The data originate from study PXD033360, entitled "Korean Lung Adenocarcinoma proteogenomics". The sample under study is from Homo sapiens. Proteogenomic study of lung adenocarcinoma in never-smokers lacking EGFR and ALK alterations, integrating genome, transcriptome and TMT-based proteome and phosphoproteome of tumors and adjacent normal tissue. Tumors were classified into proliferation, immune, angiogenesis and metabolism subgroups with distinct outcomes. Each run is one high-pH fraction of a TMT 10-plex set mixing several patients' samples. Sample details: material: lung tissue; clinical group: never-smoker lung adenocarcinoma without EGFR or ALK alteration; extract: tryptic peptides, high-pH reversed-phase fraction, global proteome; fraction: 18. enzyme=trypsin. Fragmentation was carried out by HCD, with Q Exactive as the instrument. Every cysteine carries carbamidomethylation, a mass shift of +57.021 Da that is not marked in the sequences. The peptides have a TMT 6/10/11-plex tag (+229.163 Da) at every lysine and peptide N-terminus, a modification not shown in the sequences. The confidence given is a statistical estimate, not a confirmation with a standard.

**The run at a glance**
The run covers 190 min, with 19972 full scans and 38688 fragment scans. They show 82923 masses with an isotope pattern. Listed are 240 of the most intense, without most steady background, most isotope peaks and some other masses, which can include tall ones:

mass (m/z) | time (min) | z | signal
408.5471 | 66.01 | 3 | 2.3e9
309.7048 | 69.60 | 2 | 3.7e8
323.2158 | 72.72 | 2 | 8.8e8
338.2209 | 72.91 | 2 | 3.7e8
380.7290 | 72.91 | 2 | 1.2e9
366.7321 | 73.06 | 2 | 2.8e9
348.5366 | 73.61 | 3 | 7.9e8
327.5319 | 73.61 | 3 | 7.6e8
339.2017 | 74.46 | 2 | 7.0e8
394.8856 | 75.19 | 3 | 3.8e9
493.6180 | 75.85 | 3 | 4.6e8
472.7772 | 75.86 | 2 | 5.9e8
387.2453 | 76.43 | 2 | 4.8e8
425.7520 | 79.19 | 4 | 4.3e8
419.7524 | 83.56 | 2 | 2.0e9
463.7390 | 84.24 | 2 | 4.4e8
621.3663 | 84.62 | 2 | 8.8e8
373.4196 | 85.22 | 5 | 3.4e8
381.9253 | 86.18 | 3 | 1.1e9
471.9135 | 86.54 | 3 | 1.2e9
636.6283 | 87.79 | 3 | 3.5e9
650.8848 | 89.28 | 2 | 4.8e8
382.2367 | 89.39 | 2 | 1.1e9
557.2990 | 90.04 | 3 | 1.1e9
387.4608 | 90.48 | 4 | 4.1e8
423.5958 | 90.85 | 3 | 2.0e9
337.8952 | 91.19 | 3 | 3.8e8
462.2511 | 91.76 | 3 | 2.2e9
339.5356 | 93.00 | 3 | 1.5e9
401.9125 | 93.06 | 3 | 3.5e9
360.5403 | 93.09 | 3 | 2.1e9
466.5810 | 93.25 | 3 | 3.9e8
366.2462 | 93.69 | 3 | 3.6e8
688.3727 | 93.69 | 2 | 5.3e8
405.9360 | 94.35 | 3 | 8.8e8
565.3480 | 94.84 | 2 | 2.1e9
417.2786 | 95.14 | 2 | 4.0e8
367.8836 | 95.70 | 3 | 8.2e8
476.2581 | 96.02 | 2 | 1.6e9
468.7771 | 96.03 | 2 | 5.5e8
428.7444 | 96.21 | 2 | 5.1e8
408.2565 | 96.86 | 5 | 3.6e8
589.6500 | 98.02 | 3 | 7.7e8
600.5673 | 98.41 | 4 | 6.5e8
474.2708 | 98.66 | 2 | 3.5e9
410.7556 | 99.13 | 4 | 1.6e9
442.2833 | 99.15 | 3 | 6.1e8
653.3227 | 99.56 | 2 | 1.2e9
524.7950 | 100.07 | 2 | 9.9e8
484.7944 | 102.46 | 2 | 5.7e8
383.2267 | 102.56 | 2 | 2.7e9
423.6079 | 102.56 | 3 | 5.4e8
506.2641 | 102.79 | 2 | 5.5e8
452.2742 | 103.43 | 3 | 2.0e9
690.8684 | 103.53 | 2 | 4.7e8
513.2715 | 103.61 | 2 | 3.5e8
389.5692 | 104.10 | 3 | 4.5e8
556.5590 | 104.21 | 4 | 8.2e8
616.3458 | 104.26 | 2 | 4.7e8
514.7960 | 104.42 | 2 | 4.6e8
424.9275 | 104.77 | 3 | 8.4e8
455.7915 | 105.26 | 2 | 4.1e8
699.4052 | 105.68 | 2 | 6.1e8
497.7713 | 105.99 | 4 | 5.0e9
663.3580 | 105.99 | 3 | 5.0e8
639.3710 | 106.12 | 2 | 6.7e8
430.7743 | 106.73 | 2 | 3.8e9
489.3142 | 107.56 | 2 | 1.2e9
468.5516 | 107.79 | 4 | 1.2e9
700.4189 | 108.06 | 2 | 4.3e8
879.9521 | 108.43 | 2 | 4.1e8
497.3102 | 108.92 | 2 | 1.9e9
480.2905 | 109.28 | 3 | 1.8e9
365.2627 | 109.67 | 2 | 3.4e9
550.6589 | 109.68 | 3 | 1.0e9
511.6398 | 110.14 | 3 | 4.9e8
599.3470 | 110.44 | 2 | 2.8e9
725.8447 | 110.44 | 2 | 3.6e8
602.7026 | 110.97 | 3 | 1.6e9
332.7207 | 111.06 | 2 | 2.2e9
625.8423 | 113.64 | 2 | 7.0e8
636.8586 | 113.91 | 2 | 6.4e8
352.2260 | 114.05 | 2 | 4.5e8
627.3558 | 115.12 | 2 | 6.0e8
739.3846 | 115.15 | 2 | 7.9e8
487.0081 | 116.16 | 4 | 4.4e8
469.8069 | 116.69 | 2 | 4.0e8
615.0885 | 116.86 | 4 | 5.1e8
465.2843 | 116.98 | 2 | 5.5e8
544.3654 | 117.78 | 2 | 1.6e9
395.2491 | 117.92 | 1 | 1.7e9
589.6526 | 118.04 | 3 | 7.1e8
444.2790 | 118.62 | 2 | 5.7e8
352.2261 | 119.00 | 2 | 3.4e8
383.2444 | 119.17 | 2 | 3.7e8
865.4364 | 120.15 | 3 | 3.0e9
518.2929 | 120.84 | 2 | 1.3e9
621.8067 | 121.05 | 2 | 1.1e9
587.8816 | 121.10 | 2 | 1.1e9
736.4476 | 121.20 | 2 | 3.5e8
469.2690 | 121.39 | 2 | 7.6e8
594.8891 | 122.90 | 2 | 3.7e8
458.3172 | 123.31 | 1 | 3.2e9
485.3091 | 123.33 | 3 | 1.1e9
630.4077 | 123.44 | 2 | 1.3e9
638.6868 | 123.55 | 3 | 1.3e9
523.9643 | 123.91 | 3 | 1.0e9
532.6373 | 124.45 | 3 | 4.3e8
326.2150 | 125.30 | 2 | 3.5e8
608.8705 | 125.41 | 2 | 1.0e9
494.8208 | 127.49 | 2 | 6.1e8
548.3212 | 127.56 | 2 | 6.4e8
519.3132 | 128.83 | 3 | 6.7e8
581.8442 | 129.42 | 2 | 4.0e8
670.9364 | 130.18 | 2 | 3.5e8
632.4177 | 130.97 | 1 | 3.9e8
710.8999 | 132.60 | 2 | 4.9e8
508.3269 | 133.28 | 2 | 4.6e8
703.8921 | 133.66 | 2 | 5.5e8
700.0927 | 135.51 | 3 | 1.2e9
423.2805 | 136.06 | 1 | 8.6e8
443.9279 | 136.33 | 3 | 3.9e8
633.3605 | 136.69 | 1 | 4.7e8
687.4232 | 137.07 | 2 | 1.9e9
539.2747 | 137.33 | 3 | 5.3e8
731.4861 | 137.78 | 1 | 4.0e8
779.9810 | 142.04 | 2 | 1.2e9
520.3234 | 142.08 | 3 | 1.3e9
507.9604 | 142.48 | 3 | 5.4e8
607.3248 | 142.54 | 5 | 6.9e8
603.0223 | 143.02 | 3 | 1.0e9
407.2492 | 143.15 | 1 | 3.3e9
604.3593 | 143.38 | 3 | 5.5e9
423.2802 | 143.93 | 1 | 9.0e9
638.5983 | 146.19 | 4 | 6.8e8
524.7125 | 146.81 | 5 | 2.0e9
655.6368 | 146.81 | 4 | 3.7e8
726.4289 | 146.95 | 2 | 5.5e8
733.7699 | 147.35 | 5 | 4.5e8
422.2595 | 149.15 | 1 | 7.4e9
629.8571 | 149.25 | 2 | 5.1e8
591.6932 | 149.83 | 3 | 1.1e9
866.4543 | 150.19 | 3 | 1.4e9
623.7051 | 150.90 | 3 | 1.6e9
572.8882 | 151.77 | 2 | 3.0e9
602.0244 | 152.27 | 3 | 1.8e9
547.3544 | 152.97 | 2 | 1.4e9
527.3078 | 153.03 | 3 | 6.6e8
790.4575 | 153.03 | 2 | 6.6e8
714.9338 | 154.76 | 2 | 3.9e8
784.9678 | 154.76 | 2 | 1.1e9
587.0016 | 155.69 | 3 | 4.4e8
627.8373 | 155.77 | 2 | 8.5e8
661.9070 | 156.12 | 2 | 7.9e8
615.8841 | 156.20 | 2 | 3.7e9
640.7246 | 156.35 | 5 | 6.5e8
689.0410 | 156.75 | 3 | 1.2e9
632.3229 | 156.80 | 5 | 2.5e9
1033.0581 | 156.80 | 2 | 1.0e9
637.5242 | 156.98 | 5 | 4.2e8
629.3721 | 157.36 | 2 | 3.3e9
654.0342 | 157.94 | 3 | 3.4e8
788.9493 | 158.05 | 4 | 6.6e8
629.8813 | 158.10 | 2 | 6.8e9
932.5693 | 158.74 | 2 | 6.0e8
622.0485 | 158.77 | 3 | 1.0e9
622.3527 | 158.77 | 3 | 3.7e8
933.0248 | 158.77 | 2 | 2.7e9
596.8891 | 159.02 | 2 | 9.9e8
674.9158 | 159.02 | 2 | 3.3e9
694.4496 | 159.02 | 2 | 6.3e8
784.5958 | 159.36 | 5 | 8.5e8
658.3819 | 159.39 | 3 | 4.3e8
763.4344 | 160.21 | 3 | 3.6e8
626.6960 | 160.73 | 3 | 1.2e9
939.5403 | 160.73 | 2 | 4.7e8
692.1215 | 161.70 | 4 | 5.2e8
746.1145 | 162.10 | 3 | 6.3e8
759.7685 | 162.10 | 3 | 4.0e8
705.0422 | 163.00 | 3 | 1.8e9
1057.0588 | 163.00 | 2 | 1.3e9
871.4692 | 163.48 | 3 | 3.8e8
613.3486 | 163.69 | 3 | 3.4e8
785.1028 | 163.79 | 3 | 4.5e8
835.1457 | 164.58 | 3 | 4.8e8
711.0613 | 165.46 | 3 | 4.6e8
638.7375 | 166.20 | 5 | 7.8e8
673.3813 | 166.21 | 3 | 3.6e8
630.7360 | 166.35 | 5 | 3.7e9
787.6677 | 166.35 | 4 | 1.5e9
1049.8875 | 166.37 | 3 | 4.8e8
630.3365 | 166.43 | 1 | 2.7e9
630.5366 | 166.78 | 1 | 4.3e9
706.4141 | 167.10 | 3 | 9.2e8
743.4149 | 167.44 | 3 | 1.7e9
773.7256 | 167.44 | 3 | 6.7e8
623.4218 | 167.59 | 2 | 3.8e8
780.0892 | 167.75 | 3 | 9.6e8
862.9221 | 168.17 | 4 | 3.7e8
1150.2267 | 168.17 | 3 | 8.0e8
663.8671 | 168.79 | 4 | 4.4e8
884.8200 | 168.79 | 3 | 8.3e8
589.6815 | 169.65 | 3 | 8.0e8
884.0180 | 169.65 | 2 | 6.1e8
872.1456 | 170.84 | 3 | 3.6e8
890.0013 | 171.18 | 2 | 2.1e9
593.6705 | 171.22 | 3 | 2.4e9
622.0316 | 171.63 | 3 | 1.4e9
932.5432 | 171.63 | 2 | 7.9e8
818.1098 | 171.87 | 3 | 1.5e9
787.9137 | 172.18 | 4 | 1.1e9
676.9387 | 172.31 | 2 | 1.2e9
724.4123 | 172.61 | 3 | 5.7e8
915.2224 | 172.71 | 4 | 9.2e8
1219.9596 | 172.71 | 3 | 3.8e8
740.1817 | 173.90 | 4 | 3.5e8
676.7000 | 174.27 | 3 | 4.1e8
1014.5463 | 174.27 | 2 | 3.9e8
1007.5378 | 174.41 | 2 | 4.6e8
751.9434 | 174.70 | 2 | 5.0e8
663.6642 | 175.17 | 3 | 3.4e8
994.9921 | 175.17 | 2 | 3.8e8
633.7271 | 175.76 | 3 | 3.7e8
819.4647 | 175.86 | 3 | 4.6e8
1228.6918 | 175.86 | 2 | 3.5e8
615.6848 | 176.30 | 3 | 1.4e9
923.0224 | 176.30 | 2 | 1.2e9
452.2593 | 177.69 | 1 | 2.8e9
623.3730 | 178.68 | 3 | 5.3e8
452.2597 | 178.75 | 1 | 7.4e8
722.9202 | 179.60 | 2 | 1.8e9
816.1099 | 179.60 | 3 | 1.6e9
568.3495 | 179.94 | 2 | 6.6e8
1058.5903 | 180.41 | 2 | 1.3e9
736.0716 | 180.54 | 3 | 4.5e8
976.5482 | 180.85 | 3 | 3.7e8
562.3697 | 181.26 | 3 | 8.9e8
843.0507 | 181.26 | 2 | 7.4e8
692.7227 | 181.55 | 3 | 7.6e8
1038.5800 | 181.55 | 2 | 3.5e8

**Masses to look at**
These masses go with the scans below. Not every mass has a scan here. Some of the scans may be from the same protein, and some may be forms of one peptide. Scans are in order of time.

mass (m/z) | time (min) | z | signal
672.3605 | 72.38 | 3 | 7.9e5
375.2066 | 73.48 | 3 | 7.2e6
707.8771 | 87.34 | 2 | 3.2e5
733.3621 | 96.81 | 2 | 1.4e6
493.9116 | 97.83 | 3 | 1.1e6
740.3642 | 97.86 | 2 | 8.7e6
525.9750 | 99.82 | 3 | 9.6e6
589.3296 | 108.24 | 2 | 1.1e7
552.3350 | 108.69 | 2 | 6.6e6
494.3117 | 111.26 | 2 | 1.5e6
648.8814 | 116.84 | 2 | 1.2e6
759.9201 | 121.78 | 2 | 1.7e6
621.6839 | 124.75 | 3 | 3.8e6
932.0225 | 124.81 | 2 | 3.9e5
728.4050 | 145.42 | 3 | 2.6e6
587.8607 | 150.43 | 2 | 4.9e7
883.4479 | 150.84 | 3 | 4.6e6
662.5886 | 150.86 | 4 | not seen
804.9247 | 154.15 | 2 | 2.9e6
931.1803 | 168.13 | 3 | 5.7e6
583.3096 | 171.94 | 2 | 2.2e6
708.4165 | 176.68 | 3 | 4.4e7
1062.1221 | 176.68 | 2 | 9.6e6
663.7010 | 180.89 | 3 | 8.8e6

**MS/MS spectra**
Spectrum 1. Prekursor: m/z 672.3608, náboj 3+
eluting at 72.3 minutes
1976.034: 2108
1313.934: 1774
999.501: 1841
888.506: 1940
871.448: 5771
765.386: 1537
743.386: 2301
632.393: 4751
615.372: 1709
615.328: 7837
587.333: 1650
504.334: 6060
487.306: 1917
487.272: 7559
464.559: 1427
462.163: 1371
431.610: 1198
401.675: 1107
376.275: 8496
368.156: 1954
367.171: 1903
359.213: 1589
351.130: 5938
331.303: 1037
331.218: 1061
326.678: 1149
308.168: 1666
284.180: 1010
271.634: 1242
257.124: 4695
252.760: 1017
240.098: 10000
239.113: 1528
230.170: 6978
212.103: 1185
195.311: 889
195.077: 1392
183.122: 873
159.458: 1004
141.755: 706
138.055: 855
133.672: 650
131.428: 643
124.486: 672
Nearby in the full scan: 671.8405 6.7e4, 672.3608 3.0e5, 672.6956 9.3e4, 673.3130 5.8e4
Peak identities:
m/z 230.170: tag ion
m/z 257.124: int QQ
m/z 331.218: a1+
m/z 359.213: b1+
m/z 376.275: y1+
m/z 487.272: b2+
m/z 487.306: y2-NH3+
m/z 504.334: y2+
m/z 587.333: a3+
m/z 615.328: b3+
m/z 615.372: y3-NH3+
m/z 632.393: y3+
m/z 743.386: b4+
m/z 871.448: b5+
m/z 888.506: y5+
m/z 999.501: b6+
Interpretation: EQQQQQQQQQQK (99%)
From: ATP-binding cassette sub-family F member 1 (ABCF1, Q8NE71) (or a close relative)

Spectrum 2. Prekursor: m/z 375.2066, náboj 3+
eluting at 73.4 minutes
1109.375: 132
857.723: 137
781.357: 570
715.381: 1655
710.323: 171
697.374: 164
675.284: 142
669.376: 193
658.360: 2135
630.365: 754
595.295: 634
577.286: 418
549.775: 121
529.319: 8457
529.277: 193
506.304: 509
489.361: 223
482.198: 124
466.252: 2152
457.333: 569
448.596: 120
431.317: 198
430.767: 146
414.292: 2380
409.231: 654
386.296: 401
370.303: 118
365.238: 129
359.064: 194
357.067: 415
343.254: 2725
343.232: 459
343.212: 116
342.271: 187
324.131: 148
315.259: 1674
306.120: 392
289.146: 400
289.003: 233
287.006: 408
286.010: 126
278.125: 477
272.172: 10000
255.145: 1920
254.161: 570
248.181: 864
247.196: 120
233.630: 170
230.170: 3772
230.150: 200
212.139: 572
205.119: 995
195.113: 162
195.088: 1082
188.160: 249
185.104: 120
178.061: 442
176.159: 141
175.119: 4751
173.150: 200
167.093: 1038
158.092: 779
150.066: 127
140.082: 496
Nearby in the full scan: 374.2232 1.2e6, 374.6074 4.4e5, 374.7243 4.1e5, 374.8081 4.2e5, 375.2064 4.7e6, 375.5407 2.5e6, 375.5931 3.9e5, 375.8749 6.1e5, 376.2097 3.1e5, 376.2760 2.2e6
Peak identities:
m/z 158.092: y1-NH3+
m/z 167.093: int GH-CO
m/z 175.119: y1+
m/z 195.088: int GH
m/z 205.119: y3++
m/z 230.170: tag ion
m/z 233.630: y4++
m/z 254.161: y2-H2O+
m/z 255.145: y2-NH3+
m/z 272.172: y2+
m/z 289.146: y5-H2O++
m/z 306.120: int EGH-H2O
m/z 315.259: a1+
m/z 324.131: int EGH
m/z 343.254: b1+
m/z 386.296: a2+
m/z 409.231: y3+
m/z 414.292: b2+
m/z 466.252: y4+
m/z 529.319: b3+
m/z 577.286: y5-H2O+
m/z 595.295: y5+
m/z 630.365: a4+
m/z 658.360: b4+
m/z 697.374: b5-H2O+
m/z 710.323: y6+
m/z 715.381: b5+
m/z 781.357: y7+
Interpretation: IADEGHPR (99%)
From: RNA polymerase-associated protein CTR9 homolog (CTR9, Q6PD62)

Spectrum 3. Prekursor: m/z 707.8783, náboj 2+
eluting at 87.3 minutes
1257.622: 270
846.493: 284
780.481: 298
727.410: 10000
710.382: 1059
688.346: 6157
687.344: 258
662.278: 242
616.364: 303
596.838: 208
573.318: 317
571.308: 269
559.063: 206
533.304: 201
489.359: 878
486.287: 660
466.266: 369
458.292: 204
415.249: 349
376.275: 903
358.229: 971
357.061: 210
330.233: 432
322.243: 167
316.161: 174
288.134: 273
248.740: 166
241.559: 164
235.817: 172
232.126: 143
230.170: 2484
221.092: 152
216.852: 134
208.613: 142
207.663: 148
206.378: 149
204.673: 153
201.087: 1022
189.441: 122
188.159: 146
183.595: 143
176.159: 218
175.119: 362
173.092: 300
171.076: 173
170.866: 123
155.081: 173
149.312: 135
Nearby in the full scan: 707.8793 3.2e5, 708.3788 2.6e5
Peak identities:
m/z 175.119: y1+
m/z 230.170: tag ion
m/z 316.161: y3-NH3+
m/z 330.233: a1+
m/z 358.229: b1+
m/z 415.249: b2+
m/z 458.292: a3+
m/z 466.266: int PPTVA
m/z 486.287: b3+
m/z 533.304: y5+
m/z 573.318: b4+
m/z 688.346: b5+
m/z 710.382: y7-NH3+
m/z 727.410: y7+
Interpretation: QGASDPPTVASR (98%)
From: Ladinin-1 (LAD1, O00515)

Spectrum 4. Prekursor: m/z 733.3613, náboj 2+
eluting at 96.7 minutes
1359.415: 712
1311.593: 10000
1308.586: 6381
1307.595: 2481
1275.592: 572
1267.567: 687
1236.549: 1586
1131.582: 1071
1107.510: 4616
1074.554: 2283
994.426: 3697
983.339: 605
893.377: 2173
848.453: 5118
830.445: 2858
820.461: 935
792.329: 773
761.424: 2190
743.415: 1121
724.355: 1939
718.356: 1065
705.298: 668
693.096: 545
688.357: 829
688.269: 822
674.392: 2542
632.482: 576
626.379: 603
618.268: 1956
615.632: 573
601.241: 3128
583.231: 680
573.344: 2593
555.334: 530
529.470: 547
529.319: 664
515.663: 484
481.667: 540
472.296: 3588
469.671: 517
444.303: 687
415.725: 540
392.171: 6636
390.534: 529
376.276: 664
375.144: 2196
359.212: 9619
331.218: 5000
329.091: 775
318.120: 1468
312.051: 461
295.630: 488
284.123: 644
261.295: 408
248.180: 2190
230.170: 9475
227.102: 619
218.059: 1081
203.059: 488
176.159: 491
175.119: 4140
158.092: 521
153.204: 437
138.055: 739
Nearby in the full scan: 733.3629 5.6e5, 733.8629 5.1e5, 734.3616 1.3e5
Peak identities:
m/z 158.092: y1-NH3+
m/z 175.119: y1+
m/z 218.059: int GC
m/z 227.102: int PE
m/z 230.170: tag ion
m/z 284.123: int PEG
m/z 318.120: y2-NH3+
m/z 331.218: a1+
m/z 359.212: b1+
m/z 375.144: y3-NH3+
m/z 392.171: y3+
m/z 444.303: a2+
m/z 472.296: b2+
m/z 555.334: b3-H2O+
m/z 573.344: b3+
m/z 601.241: y5-NH3+
m/z 618.268: y5+
m/z 674.392: b4+
m/z 688.269: y6-NH3+
m/z 705.298: y6+
m/z 724.355: prec-H2O++
m/z 743.415: b5-H2O+
m/z 761.424: b5+
m/z 792.329: y7+
m/z 820.461: a6+
m/z 830.445: b6-H2O+
m/z 848.453: b6+
m/z 893.377: y8+
m/z 994.426: y9+
m/z 1074.554: b8+
m/z 1107.510: y10+
m/z 1131.582: b9+
Interpretation: ELTTSSPEGCR (99%)
From: Interferon regulatory factor 4 (IRF4, Q15306)

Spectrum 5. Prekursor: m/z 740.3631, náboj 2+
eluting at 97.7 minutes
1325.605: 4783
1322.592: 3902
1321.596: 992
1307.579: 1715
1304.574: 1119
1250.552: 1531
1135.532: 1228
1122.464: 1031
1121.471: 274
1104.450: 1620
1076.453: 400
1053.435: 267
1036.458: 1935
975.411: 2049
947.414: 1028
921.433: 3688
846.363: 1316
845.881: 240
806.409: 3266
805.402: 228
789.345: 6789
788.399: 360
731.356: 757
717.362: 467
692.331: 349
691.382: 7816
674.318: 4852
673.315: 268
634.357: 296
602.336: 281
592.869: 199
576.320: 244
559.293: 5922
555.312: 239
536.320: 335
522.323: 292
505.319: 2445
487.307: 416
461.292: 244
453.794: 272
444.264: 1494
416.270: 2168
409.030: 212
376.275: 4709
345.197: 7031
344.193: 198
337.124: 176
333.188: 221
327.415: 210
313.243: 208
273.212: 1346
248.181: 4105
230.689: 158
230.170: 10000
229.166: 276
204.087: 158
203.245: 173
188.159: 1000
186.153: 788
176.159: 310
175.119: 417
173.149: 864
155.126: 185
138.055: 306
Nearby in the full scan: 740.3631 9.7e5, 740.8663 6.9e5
Peak identities:
m/z 230.170: tag ion
m/z 345.197: b1+
m/z 376.275: y1+
m/z 416.270: a2+
m/z 444.264: b2+
m/z 487.307: y2-H2O+
m/z 505.319: y2+
m/z 559.293: b3+
m/z 634.357: y3+
m/z 674.318: b4+
m/z 691.382: y4+
m/z 731.356: prec-H2O++
m/z 788.399: y5-H2O+
m/z 789.345: b5+
m/z 806.409: y5+
m/z 846.363: b6+
m/z 921.433: y6+
m/z 947.414: a7+
m/z 975.411: b7+
m/z 1036.458: y7+
m/z 1076.453: a8+
m/z 1104.450: b8+
m/z 1135.532: y8+
Interpretation: DVDDDGEEK (99%)
From: ATP-binding cassette sub-family F member 1 (ABCF1, Q8NE71)

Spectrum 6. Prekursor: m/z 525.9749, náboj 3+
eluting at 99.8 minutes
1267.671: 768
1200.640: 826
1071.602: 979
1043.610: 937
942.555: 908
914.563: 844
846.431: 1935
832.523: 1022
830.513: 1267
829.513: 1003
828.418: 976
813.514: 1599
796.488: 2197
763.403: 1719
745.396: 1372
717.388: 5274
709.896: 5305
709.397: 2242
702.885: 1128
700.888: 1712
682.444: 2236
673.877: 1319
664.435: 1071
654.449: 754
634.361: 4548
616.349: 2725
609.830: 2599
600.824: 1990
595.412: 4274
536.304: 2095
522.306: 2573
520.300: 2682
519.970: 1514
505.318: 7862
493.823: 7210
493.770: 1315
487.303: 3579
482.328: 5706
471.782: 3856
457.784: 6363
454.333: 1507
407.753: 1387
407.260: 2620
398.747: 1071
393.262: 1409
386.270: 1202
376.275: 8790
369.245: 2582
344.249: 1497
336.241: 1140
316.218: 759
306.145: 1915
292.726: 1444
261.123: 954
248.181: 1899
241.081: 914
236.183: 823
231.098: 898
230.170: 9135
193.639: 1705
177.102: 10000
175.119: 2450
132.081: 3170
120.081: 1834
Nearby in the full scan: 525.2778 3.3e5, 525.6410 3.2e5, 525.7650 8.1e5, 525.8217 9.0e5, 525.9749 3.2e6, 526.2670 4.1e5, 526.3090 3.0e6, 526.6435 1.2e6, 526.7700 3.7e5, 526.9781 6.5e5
Peak identities:
m/z 193.639: b1++
m/z 230.170: tag ion
m/z 376.275: y1+
m/z 386.270: b1+
m/z 398.747: b5-NH3++
m/z 407.260: b5++
m/z 471.782: b6++
m/z 482.328: b2-NH3+
m/z 487.303: y2-H2O+
m/z 505.318: y2+
m/z 519.970: prec-H2O+++
m/z 520.300: prec-NH3+++
m/z 536.304: b7++
m/z 595.412: b3-NH3+
m/z 600.824: b8++
m/z 616.349: y3-H2O+
m/z 634.361: y3+
m/z 682.444: b4-NH3+
m/z 745.396: y4-H2O+
m/z 763.403: y4+
m/z 796.488: b5-NH3+
m/z 813.514: b5+
m/z 914.563: a6+
m/z 942.555: b6+
m/z 1043.610: a7+
m/z 1071.602: b7+
m/z 1200.640: b8+
Interpretation: RLLSNEEEK (99%)
From: Cyclin-G-associated kinase (GAK, O14976)

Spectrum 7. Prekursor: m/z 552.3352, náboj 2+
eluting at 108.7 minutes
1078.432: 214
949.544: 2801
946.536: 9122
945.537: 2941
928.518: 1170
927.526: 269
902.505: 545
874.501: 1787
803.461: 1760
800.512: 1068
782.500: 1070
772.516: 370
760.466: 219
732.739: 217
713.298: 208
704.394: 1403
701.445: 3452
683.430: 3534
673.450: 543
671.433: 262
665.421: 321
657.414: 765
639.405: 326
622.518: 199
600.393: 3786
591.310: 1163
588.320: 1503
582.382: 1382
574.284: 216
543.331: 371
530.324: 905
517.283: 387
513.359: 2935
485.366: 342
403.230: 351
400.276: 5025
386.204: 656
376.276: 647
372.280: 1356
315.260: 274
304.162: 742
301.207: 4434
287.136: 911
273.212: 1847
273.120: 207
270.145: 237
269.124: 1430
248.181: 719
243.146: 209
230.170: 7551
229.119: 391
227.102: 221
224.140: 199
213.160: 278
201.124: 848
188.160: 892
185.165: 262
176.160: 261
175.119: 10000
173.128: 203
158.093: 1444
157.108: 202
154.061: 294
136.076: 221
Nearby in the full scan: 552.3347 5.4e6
Peak identities:
m/z 157.108: y1-H2O+
m/z 158.093: y1-NH3+
m/z 173.128: int IS-CO
m/z 175.119: y1+
m/z 185.165: int VI-CO
m/z 201.124: int IS
m/z 213.160: int VI
m/z 229.119: int VE
m/z 230.170: tag ion
m/z 273.212: a1+
m/z 287.136: y2-NH3+
m/z 301.207: b1+
m/z 304.162: y2+
m/z 372.280: a2+
m/z 386.204: y3-NH3+
m/z 400.276: b2+
m/z 403.230: y3+
m/z 485.366: a3+
m/z 513.359: b3+
m/z 543.331: prec-H2O++
m/z 574.284: y5-NH3+
m/z 582.382: b4-H2O+
m/z 591.310: y5+
m/z 600.393: b4+
m/z 683.430: b5-H2O+
m/z 701.445: b5+
m/z 704.394: y6+
m/z 772.516: a6+
m/z 782.500: b6-H2O+
m/z 800.512: b6+
m/z 803.461: y7+
Interpretation: AVISTVER (99%)
From: Epidermal growth factor receptor kinase substrate 8-like protein 1 (EPS8L1, Q8TE68)

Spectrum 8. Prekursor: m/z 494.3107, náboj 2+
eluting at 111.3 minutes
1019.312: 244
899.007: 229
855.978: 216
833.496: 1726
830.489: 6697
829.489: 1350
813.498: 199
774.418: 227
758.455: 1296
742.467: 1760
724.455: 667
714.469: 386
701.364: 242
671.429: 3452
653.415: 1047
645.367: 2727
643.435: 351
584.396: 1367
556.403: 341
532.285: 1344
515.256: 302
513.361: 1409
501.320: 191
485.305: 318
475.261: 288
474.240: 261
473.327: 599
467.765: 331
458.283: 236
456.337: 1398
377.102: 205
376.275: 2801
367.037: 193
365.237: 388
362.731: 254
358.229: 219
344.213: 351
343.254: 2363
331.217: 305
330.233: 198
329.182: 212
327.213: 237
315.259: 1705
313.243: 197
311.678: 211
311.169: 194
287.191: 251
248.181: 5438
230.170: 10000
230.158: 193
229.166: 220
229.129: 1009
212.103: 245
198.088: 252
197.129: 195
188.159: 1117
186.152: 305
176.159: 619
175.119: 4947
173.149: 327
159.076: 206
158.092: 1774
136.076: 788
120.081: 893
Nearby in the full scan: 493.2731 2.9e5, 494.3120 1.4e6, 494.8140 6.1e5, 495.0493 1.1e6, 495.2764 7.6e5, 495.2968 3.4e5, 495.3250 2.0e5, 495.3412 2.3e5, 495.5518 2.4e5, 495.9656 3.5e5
Peak identities:
m/z 158.092: y1-NH3+
m/z 159.076: int AS
m/z 175.119: y1+
m/z 229.129: y2-NH3+
m/z 230.170: tag ion
m/z 315.259: a1+
m/z 329.182: int LGAS
m/z 343.254: b1+
m/z 456.337: b2+
m/z 475.261: y5+
m/z 485.305: prec-H2O++
m/z 513.361: b3+
m/z 515.256: y6-NH3+
m/z 532.285: y6+
m/z 556.403: a4+
m/z 584.396: b4+
m/z 643.435: a5+
m/z 645.367: y7+
m/z 653.415: b5-H2O+
m/z 671.429: b5+
m/z 714.469: a6+
m/z 724.455: b6-H2O+
m/z 742.467: b6+
m/z 813.498: b7+
Interpretation: LLGASAAR (99%)
From: Polypeptide N-acetylgalactosaminyltransferase 12 (GALNT12, Q8IXK2)

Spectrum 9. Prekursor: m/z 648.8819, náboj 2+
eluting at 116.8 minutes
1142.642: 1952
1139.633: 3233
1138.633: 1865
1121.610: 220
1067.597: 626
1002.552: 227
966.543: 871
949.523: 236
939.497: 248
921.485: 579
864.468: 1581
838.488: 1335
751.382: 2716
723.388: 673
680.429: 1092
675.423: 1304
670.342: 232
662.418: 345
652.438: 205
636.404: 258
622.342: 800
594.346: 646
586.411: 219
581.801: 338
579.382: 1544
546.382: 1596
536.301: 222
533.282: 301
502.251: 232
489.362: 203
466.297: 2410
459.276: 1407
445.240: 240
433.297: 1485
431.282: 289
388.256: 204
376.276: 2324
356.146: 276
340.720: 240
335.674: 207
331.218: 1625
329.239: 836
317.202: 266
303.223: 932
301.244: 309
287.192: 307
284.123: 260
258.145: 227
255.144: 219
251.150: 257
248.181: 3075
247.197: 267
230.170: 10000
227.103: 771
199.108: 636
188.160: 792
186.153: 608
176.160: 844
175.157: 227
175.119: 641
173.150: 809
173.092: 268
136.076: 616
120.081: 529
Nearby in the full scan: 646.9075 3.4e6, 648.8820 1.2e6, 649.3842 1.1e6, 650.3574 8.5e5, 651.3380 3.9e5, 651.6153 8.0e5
Peak identities:
m/z 136.076: Imm-Y
m/z 230.170: tag ion
m/z 303.223: a1+
m/z 331.218: b1+
m/z 376.276: y1+
m/z 431.282: a2+
m/z 433.297: y2+
m/z 459.276: b2+
m/z 546.382: y3+
m/z 594.346: a3+
m/z 622.342: b3+
m/z 675.423: y4+
m/z 723.388: a4+
m/z 751.382: b4+
m/z 838.488: y5+
m/z 864.468: b5+
m/z 921.485: b6+
m/z 949.523: y6-NH3+
m/z 966.543: y6+
Interpretation: TQYELGK (99%)
From: Spatacsin (SPG11, Q96JI7)

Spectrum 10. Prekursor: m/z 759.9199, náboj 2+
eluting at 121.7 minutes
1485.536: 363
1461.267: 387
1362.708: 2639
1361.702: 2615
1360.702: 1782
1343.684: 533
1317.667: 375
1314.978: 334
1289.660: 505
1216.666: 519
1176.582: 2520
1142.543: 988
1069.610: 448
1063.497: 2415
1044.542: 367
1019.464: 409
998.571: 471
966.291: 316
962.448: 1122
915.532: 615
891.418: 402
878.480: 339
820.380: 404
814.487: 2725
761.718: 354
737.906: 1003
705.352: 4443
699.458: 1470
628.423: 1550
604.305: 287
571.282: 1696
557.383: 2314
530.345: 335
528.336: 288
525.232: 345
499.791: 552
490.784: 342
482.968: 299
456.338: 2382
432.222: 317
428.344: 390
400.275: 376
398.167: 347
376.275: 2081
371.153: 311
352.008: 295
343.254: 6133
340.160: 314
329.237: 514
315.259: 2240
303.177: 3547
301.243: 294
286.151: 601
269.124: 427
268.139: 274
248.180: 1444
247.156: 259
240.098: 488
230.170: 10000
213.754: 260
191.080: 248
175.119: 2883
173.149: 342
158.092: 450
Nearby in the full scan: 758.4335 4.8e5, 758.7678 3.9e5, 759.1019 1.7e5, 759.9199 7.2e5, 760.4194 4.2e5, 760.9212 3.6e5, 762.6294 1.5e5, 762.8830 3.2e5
Peak identities:
m/z 158.092: y1-NH3+
m/z 175.119: y1+
m/z 230.170: tag ion
m/z 286.151: y2-NH3+
m/z 303.177: y2+
m/z 315.259: a1+
m/z 343.254: b1+
m/z 428.344: a2+
m/z 432.222: y3+
m/z 456.338: b2+
m/z 557.383: b3+
m/z 604.305: y5+
m/z 628.423: b4+
m/z 699.458: b5+
m/z 705.352: y6+
m/z 814.487: b6+
m/z 820.380: y7+
m/z 891.418: y8+
m/z 915.532: b7+
m/z 962.448: y9+
m/z 998.571: b8-H2O+
m/z 1063.497: y10+
m/z 1069.610: b9-H2O+
m/z 1176.582: y11+
m/z 1216.666: b10+
Interpretation: LITAADTTAEQR (99%)
From: DNA methyltransferase 1-associated protein 1 (DMAP1, Q9NPF5)

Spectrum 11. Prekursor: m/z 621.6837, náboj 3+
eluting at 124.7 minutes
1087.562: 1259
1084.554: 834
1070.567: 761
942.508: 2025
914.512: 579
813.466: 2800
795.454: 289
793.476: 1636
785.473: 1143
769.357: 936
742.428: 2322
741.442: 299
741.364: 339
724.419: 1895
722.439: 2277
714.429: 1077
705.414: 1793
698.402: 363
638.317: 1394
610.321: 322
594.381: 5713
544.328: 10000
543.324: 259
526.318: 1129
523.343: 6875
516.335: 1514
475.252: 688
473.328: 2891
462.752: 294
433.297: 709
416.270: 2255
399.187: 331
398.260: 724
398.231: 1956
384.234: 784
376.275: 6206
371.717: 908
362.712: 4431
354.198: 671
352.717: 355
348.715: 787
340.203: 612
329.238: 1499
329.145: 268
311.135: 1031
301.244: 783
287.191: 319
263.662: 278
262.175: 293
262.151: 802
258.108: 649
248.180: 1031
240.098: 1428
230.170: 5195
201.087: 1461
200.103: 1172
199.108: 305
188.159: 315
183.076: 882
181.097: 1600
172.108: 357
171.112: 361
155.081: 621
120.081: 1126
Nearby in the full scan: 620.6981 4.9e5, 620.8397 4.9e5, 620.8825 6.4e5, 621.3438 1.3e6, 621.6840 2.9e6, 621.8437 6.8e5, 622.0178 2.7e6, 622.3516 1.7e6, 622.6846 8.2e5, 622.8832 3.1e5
Peak identities:
m/z 120.081: Imm-F
m/z 171.112: int PT-CO
m/z 172.108: int QA-CO
m/z 181.097: int PT-H2O
m/z 183.076: int AE-H2O
m/z 199.108: int PT
m/z 200.103: int QA
m/z 201.087: int AE
m/z 230.170: tag ion
m/z 240.098: int EQ-H2O
m/z 258.108: int EQ
m/z 262.175: y2++
m/z 301.244: a1+
m/z 311.135: int AEQ-H2O
m/z 329.145: int AEQ
m/z 329.238: b1+
m/z 376.275: y1+
m/z 398.260: b2-H2O+
m/z 399.187: int PTAE
m/z 416.270: b2+
m/z 516.335: a3+
m/z 523.343: y2+
m/z 526.318: b3-H2O+
m/z 544.328: b3+
m/z 594.381: y3+
m/z 705.414: y4-NH3+
m/z 714.429: a5+
m/z 722.439: y4+
m/z 724.419: b5-H2O+
m/z 742.428: b5+
m/z 785.473: a6+
m/z 793.476: y5+
m/z 795.454: b6-H2O+
m/z 813.466: b6+
m/z 914.512: a7+
m/z 942.508: b7+
m/z 1070.567: b8+
Interpretation: VSQPTAEQAQAFK (99%)
From: Serine/threonine-protein kinase A-Raf (ARAF, P10398)

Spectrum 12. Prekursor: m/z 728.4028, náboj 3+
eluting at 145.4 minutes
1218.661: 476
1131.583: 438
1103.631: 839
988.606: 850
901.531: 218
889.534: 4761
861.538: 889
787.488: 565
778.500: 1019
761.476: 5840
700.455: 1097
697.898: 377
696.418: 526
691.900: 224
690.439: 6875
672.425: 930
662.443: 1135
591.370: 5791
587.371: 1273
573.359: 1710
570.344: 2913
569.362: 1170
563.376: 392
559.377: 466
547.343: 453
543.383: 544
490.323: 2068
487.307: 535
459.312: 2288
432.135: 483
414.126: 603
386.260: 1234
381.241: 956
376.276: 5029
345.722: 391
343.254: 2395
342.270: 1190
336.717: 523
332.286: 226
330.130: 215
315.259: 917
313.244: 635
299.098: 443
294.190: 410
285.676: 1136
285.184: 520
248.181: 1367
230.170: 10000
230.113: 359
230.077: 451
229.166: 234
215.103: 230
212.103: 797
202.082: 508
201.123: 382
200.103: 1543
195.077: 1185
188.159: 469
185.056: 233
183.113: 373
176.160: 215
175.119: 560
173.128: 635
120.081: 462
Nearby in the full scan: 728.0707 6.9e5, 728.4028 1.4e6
Peak identities:
m/z 120.081: Imm-F
m/z 173.128: int TV-CO
m/z 183.113: int TV-H2O
m/z 200.103: int AQ
m/z 201.123: int TV
m/z 202.082: int NS
m/z 215.103: int VD
m/z 230.077: int DN
m/z 230.170: tag ion
m/z 315.259: a1+
m/z 330.130: int VDD
m/z 343.254: b1+
m/z 376.276: y1+
m/z 432.135: int DDNS
m/z 459.312: y2-CH4SO+
m/z 490.323: b2+
m/z 563.376: a3+
m/z 573.359: b3-H2O+
m/z 587.371: y3-CH4SO+
m/z 591.370: b3+
m/z 662.443: a4+
m/z 672.425: b4-H2O+
m/z 690.439: b4+
m/z 700.455: y4-CH4SO+
m/z 761.476: b5+
m/z 787.488: y5-CH4SO+
m/z 861.538: a6+
m/z 889.534: b6+
m/z 901.531: y6-CH4SO+
m/z 988.606: b7+
m/z 1103.631: b8+
m/z 1131.583: y8-CH4SO+
m/z 1218.661: b9+
Interpretation: IFTVAQVDDNSIQM(+15.99)K (90%)
From: Solute carrier family 12 member 7 (SLC12A7, Q9Y666)

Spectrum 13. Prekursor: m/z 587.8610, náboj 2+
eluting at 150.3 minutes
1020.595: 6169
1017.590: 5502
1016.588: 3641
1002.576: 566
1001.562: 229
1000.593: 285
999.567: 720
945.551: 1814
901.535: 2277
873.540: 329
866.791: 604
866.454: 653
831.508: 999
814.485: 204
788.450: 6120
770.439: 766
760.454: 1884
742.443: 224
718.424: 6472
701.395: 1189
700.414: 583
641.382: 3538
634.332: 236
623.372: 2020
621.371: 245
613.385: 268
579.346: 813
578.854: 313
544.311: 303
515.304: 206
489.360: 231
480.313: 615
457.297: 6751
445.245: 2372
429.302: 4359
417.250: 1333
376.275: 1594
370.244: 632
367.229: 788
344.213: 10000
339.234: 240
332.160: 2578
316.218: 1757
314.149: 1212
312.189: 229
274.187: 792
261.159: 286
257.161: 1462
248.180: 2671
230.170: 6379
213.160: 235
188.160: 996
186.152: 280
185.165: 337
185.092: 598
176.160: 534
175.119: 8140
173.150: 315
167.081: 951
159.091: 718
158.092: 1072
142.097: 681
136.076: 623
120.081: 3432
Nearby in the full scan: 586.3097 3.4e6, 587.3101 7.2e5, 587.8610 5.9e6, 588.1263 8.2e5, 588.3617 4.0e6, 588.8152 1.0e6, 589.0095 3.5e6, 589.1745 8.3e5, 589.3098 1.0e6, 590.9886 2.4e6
Peak identities:
m/z 120.081: Imm-F
m/z 158.092: y1-NH3+
m/z 167.081: int PS-H2O
m/z 175.119: y1+
m/z 185.092: int PS
m/z 185.165: int IV-CO
m/z 213.160: int IV
m/z 230.170: tag ion
m/z 257.161: y2-NH3+
m/z 261.159: int FI
m/z 274.187: y2+
m/z 314.149: int PSF-H2O
m/z 316.218: a1+
m/z 332.160: int PSF
m/z 344.213: b1+
m/z 370.244: y3-NH3+
m/z 429.302: a2+
m/z 445.245: int IPSF
m/z 457.297: b2+
m/z 544.311: int PSFIV
m/z 578.854: prec-H2O++
m/z 579.346: prec-NH3++
m/z 613.385: a4+
m/z 621.371: y5+
m/z 623.372: b4-H2O+
m/z 641.382: b4+
m/z 700.414: y6-H2O+
m/z 701.395: y6-NH3+
m/z 718.424: y6+
m/z 760.454: a5+
m/z 770.439: b5-H2O+
m/z 788.450: b5+
m/z 814.485: y7-NH3+
m/z 831.508: y7+
m/z 873.540: a6+
m/z 901.535: b6+
m/z 1000.593: b7+
Interpretation: NIPSFIVR (99%)
From: Small ribosomal subunit protein uS4 (RPS9, P46781)

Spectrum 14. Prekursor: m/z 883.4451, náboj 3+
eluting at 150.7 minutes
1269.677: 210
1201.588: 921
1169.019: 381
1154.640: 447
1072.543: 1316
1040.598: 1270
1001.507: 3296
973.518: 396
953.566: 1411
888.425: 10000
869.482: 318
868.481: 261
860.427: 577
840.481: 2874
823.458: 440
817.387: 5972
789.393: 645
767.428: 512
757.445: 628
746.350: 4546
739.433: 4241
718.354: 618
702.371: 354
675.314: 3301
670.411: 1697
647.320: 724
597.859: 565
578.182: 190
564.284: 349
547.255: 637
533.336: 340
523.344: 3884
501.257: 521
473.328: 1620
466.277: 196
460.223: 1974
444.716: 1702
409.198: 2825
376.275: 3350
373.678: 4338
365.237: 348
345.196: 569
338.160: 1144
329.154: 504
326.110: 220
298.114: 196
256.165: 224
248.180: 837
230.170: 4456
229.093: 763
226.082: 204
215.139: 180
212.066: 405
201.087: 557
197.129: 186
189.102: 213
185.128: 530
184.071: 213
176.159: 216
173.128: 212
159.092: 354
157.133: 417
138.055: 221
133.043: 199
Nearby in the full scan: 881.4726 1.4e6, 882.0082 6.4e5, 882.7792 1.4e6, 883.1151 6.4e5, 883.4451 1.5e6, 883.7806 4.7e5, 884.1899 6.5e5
Peak identities:
m/z 157.133: int AI-CO
m/z 185.128: int AI
m/z 201.087: int AE
m/z 229.093: int NN
m/z 230.170: tag ion
m/z 256.165: int AAI
m/z 345.196: b1+
m/z 376.275: y1+
m/z 460.223: b2+
m/z 523.344: y2+
m/z 547.255: b3+
m/z 647.320: a4+
m/z 670.411: y3+
m/z 675.314: b4+
m/z 718.354: a5+
m/z 739.433: y4-H2O+
m/z 746.350: b5+
m/z 757.445: y4+
m/z 789.393: a6+
m/z 817.387: b6+
m/z 840.481: y5-CH4SO+
m/z 860.427: a7+
m/z 888.425: b7+
m/z 953.566: y6-CH4SO+
m/z 973.518: a8+
m/z 1001.507: b8+
m/z 1040.598: y7-CH4SO+
m/z 1072.543: b9+
m/z 1154.640: y8-CH4SO+
m/z 1201.588: b10+
Interpretation: DDSQAAAIAENNNSIM(+15.99)SFFK selected as M+1 (95%)
From: Breast carcinoma-amplified sequence 1 (BCAS1, O75363)

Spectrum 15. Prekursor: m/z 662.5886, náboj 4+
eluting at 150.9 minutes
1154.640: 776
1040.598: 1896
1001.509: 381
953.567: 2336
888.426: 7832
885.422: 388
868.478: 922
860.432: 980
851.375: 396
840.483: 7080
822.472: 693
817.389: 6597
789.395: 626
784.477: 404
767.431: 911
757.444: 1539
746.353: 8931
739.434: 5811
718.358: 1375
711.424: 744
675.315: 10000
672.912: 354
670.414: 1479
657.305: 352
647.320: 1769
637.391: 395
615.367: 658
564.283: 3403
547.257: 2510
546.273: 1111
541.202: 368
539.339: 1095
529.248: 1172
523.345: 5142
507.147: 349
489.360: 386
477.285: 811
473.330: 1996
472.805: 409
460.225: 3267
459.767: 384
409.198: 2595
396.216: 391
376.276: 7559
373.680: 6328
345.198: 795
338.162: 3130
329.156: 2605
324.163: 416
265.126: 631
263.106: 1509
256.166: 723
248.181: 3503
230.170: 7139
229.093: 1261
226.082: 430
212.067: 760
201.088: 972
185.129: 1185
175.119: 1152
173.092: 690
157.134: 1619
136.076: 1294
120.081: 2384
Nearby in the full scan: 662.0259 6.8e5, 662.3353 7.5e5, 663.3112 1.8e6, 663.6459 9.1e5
Peak identities:
m/z 120.081: Imm-F
m/z 157.134: int AI-CO
m/z 173.092: int AE-CO
m/z 185.129: int AI
m/z 201.088: int AE
m/z 229.093: int NN
m/z 230.170: tag ion
m/z 256.166: int AAI
m/z 345.198: b1+
m/z 376.276: y1+
m/z 460.225: b2+
m/z 523.345: y2+
m/z 529.248: b3-H2O+
m/z 547.257: b3+
m/z 647.320: a4+
m/z 657.305: b4-H2O+
m/z 670.414: y3+
m/z 675.315: b4+
m/z 718.358: a5+
m/z 739.434: y4-H2O+
m/z 746.353: b5+
m/z 757.444: y4+
m/z 789.395: a6+
m/z 817.389: b6+
m/z 840.483: y5-CH4SO+
m/z 860.432: a7+
m/z 888.426: b7+
m/z 953.567: y6-CH4SO+
m/z 1001.509: b8+
m/z 1040.598: y7-CH4SO+
m/z 1154.640: y8-CH4SO+
Interpretation: DDSQAAAIAENNNSIM(+15.99)SFFK (90%)
From: Breast carcinoma-amplified sequence 1 (BCAS1, O75363)

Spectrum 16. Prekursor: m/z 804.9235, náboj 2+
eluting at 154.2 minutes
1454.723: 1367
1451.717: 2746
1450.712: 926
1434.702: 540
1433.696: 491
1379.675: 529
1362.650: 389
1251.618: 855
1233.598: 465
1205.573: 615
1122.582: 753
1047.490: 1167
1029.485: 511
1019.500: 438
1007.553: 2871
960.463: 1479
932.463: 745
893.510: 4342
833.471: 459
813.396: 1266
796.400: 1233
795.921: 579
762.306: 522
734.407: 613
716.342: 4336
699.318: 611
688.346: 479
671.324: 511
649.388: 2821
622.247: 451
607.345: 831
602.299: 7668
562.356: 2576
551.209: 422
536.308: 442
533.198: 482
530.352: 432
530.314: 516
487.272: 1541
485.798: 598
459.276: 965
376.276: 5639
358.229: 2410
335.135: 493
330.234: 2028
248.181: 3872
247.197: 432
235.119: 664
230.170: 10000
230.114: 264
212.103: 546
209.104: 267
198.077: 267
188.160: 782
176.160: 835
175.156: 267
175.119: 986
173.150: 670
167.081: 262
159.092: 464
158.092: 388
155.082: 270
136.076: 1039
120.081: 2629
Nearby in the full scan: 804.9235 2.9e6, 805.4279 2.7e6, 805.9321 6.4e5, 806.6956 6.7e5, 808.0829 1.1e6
Peak identities:
m/z 120.081: Imm-F
m/z 159.092: Imm-W
m/z 212.103: int NP
m/z 230.170: tag ion
m/z 330.234: a1+
m/z 358.229: b1+
m/z 376.276: y1+
m/z 459.276: a2+
m/z 487.272: b2+
m/z 562.356: y2+
m/z 602.299: b3+
m/z 649.388: y3+
m/z 688.346: a4+
m/z 699.318: b4-NH3+
m/z 716.342: b4+
m/z 795.921: prec-H2O++
m/z 813.396: b5+
m/z 893.510: y5+
m/z 932.463: a6+
m/z 960.463: b6+
m/z 1007.553: y6+
m/z 1019.500: a7+
m/z 1029.485: b7-H2O+
m/z 1047.490: b7+
m/z 1122.582: y7+
m/z 1251.618: y8+
Interpretation: QEDNPFSWK (99%)
From: Solute carrier family 12 member 7 (SLC12A7, Q9Y666)

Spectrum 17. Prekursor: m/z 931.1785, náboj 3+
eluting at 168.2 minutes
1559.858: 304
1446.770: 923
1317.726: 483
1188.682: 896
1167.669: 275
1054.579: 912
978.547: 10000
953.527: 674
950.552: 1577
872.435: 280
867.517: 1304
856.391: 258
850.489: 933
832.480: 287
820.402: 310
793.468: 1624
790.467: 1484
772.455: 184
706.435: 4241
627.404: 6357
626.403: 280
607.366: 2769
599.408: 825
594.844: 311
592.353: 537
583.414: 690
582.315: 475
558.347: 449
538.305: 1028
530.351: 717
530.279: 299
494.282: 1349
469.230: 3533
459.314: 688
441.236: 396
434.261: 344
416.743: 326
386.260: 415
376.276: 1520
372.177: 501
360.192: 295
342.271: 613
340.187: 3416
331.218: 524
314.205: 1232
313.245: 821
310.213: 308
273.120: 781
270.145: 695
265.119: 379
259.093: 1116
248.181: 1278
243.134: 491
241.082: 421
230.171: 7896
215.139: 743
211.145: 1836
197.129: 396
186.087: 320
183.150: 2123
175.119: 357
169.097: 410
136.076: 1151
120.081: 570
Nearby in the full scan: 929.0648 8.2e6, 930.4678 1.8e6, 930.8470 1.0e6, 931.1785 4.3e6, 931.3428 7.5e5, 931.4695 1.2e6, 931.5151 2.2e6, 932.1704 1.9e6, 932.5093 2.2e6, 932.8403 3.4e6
Peak identities:
m/z 136.076: Imm-Y
m/z 230.171: tag ion
m/z 273.120: int SGQ
m/z 331.218: b1+
m/z 340.187: int PLE
m/z 372.177: int LEE
m/z 376.276: y1+
m/z 459.314: y2-CH4SO+
m/z 469.230: int PLEE
m/z 494.282: b2+
m/z 530.351: y3-CH4SO+
m/z 582.315: int PLEEI
m/z 607.366: b3+
m/z 627.404: y4-CH4SO+
m/z 706.435: b4+
m/z 790.467: y5-CH4SO+
m/z 793.468: b5+
m/z 832.480: b6-H2O+
m/z 850.489: b6+
m/z 950.552: a7+
m/z 953.527: y6-CH4SO+
m/z 978.547: b7+
m/z 1054.579: y7-CH4SO+
m/z 1167.669: y8-CH4SO+
m/z 1188.682: b9+
m/z 1317.726: b10+
m/z 1446.770: b11+
m/z 1559.858: b12+
Interpretation: TYLVSGQPLEEIITYYPAM(+15.99)K selected as M+1 (85%) or TYLVSGQPLEEIITYYP(+15.99)AMK selected as M+1 (5%)
The doubt is over which residue is modified.
From: Prostaglandin E synthase 2 (PTGES2, Q9H7Z7)

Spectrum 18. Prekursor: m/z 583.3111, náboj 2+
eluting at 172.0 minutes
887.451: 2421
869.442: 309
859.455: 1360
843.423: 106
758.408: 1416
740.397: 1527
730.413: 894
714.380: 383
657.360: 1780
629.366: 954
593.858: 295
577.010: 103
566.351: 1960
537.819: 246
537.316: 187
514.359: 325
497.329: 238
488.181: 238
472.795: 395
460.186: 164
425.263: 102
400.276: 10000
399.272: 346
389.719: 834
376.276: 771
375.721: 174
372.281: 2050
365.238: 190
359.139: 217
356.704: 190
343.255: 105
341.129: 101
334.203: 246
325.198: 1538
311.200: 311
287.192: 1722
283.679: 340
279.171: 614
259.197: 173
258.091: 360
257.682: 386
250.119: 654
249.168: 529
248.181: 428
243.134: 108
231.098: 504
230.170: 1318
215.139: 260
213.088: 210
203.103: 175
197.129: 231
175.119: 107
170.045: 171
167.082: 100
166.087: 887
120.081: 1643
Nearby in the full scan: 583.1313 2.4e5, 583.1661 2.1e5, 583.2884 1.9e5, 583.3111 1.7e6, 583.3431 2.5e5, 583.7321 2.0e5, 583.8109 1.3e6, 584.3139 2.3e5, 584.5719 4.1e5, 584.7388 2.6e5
Peak identities:
m/z 120.081: Imm-F
m/z 166.087: y1+
m/z 203.103: int TE-CO
m/z 213.088: int TE-H2O
m/z 215.139: int EL-CO
m/z 230.170: tag ion
m/z 231.098: int TE
m/z 243.134: int EL
m/z 258.091: int PC
m/z 259.197: a1+
m/z 279.171: y2+
m/z 287.192: b1+
m/z 341.129: int PCT-H2O
m/z 359.139: int PCT
m/z 372.281: a2+
m/z 400.276: b2+
m/z 488.181: int PCTE
m/z 497.329: b3+
m/z 629.366: a4+
m/z 657.360: b4+
m/z 730.413: a5+
m/z 740.397: b5-H2O+
m/z 758.408: b5+
m/z 859.455: a6+
m/z 869.442: b6-H2O+
m/z 887.451: b6+
Interpretation: GLPCTELF (99%)
From: Ladinin-1 (LAD1, O00515)

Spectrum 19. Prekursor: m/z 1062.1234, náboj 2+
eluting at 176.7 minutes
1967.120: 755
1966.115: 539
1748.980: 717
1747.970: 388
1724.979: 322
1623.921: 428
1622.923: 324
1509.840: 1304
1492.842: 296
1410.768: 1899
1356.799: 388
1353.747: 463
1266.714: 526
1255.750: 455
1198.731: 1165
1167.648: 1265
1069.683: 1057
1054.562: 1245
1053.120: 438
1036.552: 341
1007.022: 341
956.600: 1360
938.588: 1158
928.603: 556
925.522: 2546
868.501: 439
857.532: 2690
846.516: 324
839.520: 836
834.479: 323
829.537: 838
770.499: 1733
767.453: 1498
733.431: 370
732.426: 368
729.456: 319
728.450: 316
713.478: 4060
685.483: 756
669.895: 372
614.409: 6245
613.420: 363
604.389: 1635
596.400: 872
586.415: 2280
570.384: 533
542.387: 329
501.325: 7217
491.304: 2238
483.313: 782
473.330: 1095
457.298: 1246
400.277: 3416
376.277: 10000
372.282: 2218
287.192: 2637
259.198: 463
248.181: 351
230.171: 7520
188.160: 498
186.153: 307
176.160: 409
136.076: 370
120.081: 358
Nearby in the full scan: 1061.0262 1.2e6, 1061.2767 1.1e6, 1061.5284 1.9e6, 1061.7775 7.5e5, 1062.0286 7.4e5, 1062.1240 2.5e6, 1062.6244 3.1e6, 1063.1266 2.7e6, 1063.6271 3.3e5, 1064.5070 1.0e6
Peak identities:
m/z 136.076: Imm-Y
m/z 230.171: tag ion
m/z 259.198: a1+
m/z 287.192: b1+
m/z 372.282: a2+
m/z 376.277: y1+
m/z 400.277: b2+
m/z 473.330: a3+
m/z 483.313: b3-H2O+
m/z 491.304: y2+
m/z 501.325: b3+
m/z 586.415: a4+
m/z 596.400: b4-H2O+
m/z 604.389: y3+
m/z 614.409: b4+
m/z 685.483: a5+
m/z 713.478: b5+
m/z 767.453: y4+
m/z 770.499: b6+
m/z 829.537: a7+
m/z 839.520: b7-H2O+
m/z 857.532: b7+
m/z 868.501: y5+
m/z 925.522: y6+
m/z 928.603: a8+
m/z 938.588: b8-H2O+
m/z 956.600: b8+
m/z 1036.552: y7-H2O+
m/z 1053.120: prec-H2O++
m/z 1054.562: y7+
m/z 1069.683: b9+
m/z 1167.648: y8+
m/z 1198.731: b10+
m/z 1255.750: b11+
m/z 1266.714: y9+
m/z 1353.747: y10+
m/z 1356.799: b12+
m/z 1410.768: y11+
m/z 1509.840: y12+
m/z 1622.923: y13+
m/z 1623.921: y13+ isotope
m/z 1747.970: b15+
m/z 1748.980: b15+ isotope
Interpretation: GLTIVGSVLEGTYLDK (99%)
From: Solute carrier family 12 member 7 (SLC12A7, Q9Y666)

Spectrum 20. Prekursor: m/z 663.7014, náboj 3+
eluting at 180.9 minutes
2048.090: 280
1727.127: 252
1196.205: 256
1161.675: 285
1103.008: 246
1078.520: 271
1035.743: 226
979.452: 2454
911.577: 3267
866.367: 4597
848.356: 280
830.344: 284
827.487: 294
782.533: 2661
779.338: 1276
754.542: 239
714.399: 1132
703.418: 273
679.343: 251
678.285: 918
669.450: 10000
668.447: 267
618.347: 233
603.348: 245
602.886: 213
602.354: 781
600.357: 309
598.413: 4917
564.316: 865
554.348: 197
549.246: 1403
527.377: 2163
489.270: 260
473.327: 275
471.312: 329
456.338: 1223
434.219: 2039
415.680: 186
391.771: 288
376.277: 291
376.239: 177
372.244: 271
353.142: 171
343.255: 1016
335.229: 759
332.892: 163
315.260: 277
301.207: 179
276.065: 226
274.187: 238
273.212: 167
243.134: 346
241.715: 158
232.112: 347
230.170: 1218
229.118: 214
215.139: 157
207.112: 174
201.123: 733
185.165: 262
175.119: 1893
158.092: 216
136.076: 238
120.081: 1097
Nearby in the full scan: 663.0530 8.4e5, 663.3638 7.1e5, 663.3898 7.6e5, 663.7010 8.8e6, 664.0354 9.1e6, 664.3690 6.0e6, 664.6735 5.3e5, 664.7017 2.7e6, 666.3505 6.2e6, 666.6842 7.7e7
Peak identities:
m/z 158.092: y1-NH3+
m/z 175.119: y1+
m/z 201.123: int LS
m/z 215.139: int IE-CO
m/z 229.118: int EV
m/z 230.170: tag ion
m/z 243.134: int IE
m/z 274.187: y2+
m/z 276.065: int DC
m/z 315.260: a1+
m/z 343.255: b1+
m/z 434.219: y3+
m/z 456.338: b2+
m/z 527.377: b3+
m/z 549.246: y4+
m/z 598.413: b4+
m/z 669.450: b5+
m/z 678.285: y5+
m/z 754.542: a6+
m/z 779.338: y6+
m/z 782.533: b6+
m/z 848.356: y7-H2O+
m/z 866.367: y7+
m/z 911.577: b7+
m/z 979.452: y8+
m/z 1078.520: y9+
Interpretation: ILAAAIEVLSTEDCVR (99%)
From: Probable proline--tRNA ligase, mitochondrial (PARS2, Q7L3T8)

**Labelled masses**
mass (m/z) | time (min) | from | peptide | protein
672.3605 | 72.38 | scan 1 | EQQQQQQQQQQK | ABCF1 (or a close relative)
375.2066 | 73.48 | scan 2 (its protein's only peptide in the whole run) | IADEGHPR | CTR9 (rests on one peptide)
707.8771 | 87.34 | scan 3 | QGASDPPTVASR | LAD1
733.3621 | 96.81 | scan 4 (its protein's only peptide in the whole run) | ELTTSSPEGCR | IRF4 (rests on one peptide)
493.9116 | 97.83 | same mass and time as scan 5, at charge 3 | DVDDDGEEK | ABCF1
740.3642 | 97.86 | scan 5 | DVDDDGEEK | ABCF1
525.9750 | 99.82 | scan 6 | RLLSNEEEK | GAK
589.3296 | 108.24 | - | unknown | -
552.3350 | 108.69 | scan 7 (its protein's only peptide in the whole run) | AVISTVER | EPS8L1 (rests on one peptide)
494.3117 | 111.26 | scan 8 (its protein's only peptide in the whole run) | LLGASAAR | GALNT12 (rests on one peptide)
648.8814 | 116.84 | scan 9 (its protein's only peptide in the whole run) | TQYELGK | SPG11 (rests on one peptide)
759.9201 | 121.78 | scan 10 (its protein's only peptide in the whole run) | LITAADTTAEQR | DMAP1 (rests on one peptide)
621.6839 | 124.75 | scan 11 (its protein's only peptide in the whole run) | VSQPTAEQAQAFK | ARAF (rests on one peptide)
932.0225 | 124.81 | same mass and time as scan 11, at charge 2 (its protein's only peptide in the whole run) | VSQPTAEQAQAFK | ARAF (rests on one peptide)
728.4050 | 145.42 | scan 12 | IFTVAQVDDNSIQM(+15.99)K | SLC12A7
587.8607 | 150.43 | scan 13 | NIPSFIVR | RPS9
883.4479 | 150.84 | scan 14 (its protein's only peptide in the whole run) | DDSQAAAIAENNNSIM(+15.99)SFFK selected as M+1 | BCAS1 (rests on one peptide)
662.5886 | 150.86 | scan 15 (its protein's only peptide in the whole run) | DDSQAAAIAENNNSIM(+15.99)SFFK | BCAS1 (rests on one peptide)
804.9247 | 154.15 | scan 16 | QEDNPFSWK | SLC12A7
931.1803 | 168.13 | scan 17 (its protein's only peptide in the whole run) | TYLVSGQPLEEIITYYPAM(+15.99)K selected as M+1 (site uncertain) | PTGES2 (rests on one peptide)
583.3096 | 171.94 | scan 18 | GLPCTELF | LAD1
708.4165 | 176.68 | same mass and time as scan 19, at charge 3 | GLTIVGSVLEGTYLDK | SLC12A7
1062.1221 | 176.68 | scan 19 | GLTIVGSVLEGTYLDK | SLC12A7
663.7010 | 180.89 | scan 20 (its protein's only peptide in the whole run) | ILAAAIEVLSTEDCVR | PARS2 (rests on one peptide)

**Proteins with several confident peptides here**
- Scans 1 and 5: 2 peptides of ATP-binding cassette sub-family F member 1 (ABCF1, Q8NE71). These scans cover residues 63-74 and 87-95 of its 845 residues. 1 of the peptides could also come from a close relative.
- Scans 3 and 18: 2 peptides of Ladinin-1 (LAD1, O00515). These scans cover residues 324-335 and 425-432 of its 517 residues.
- Scans 12, 16 and 19: 3 peptides of Solute carrier family 12 member 7 (SLC12A7, Q9Y666). These scans cover residues 723-738, 801-809 and 878-892 of its 1083 residues.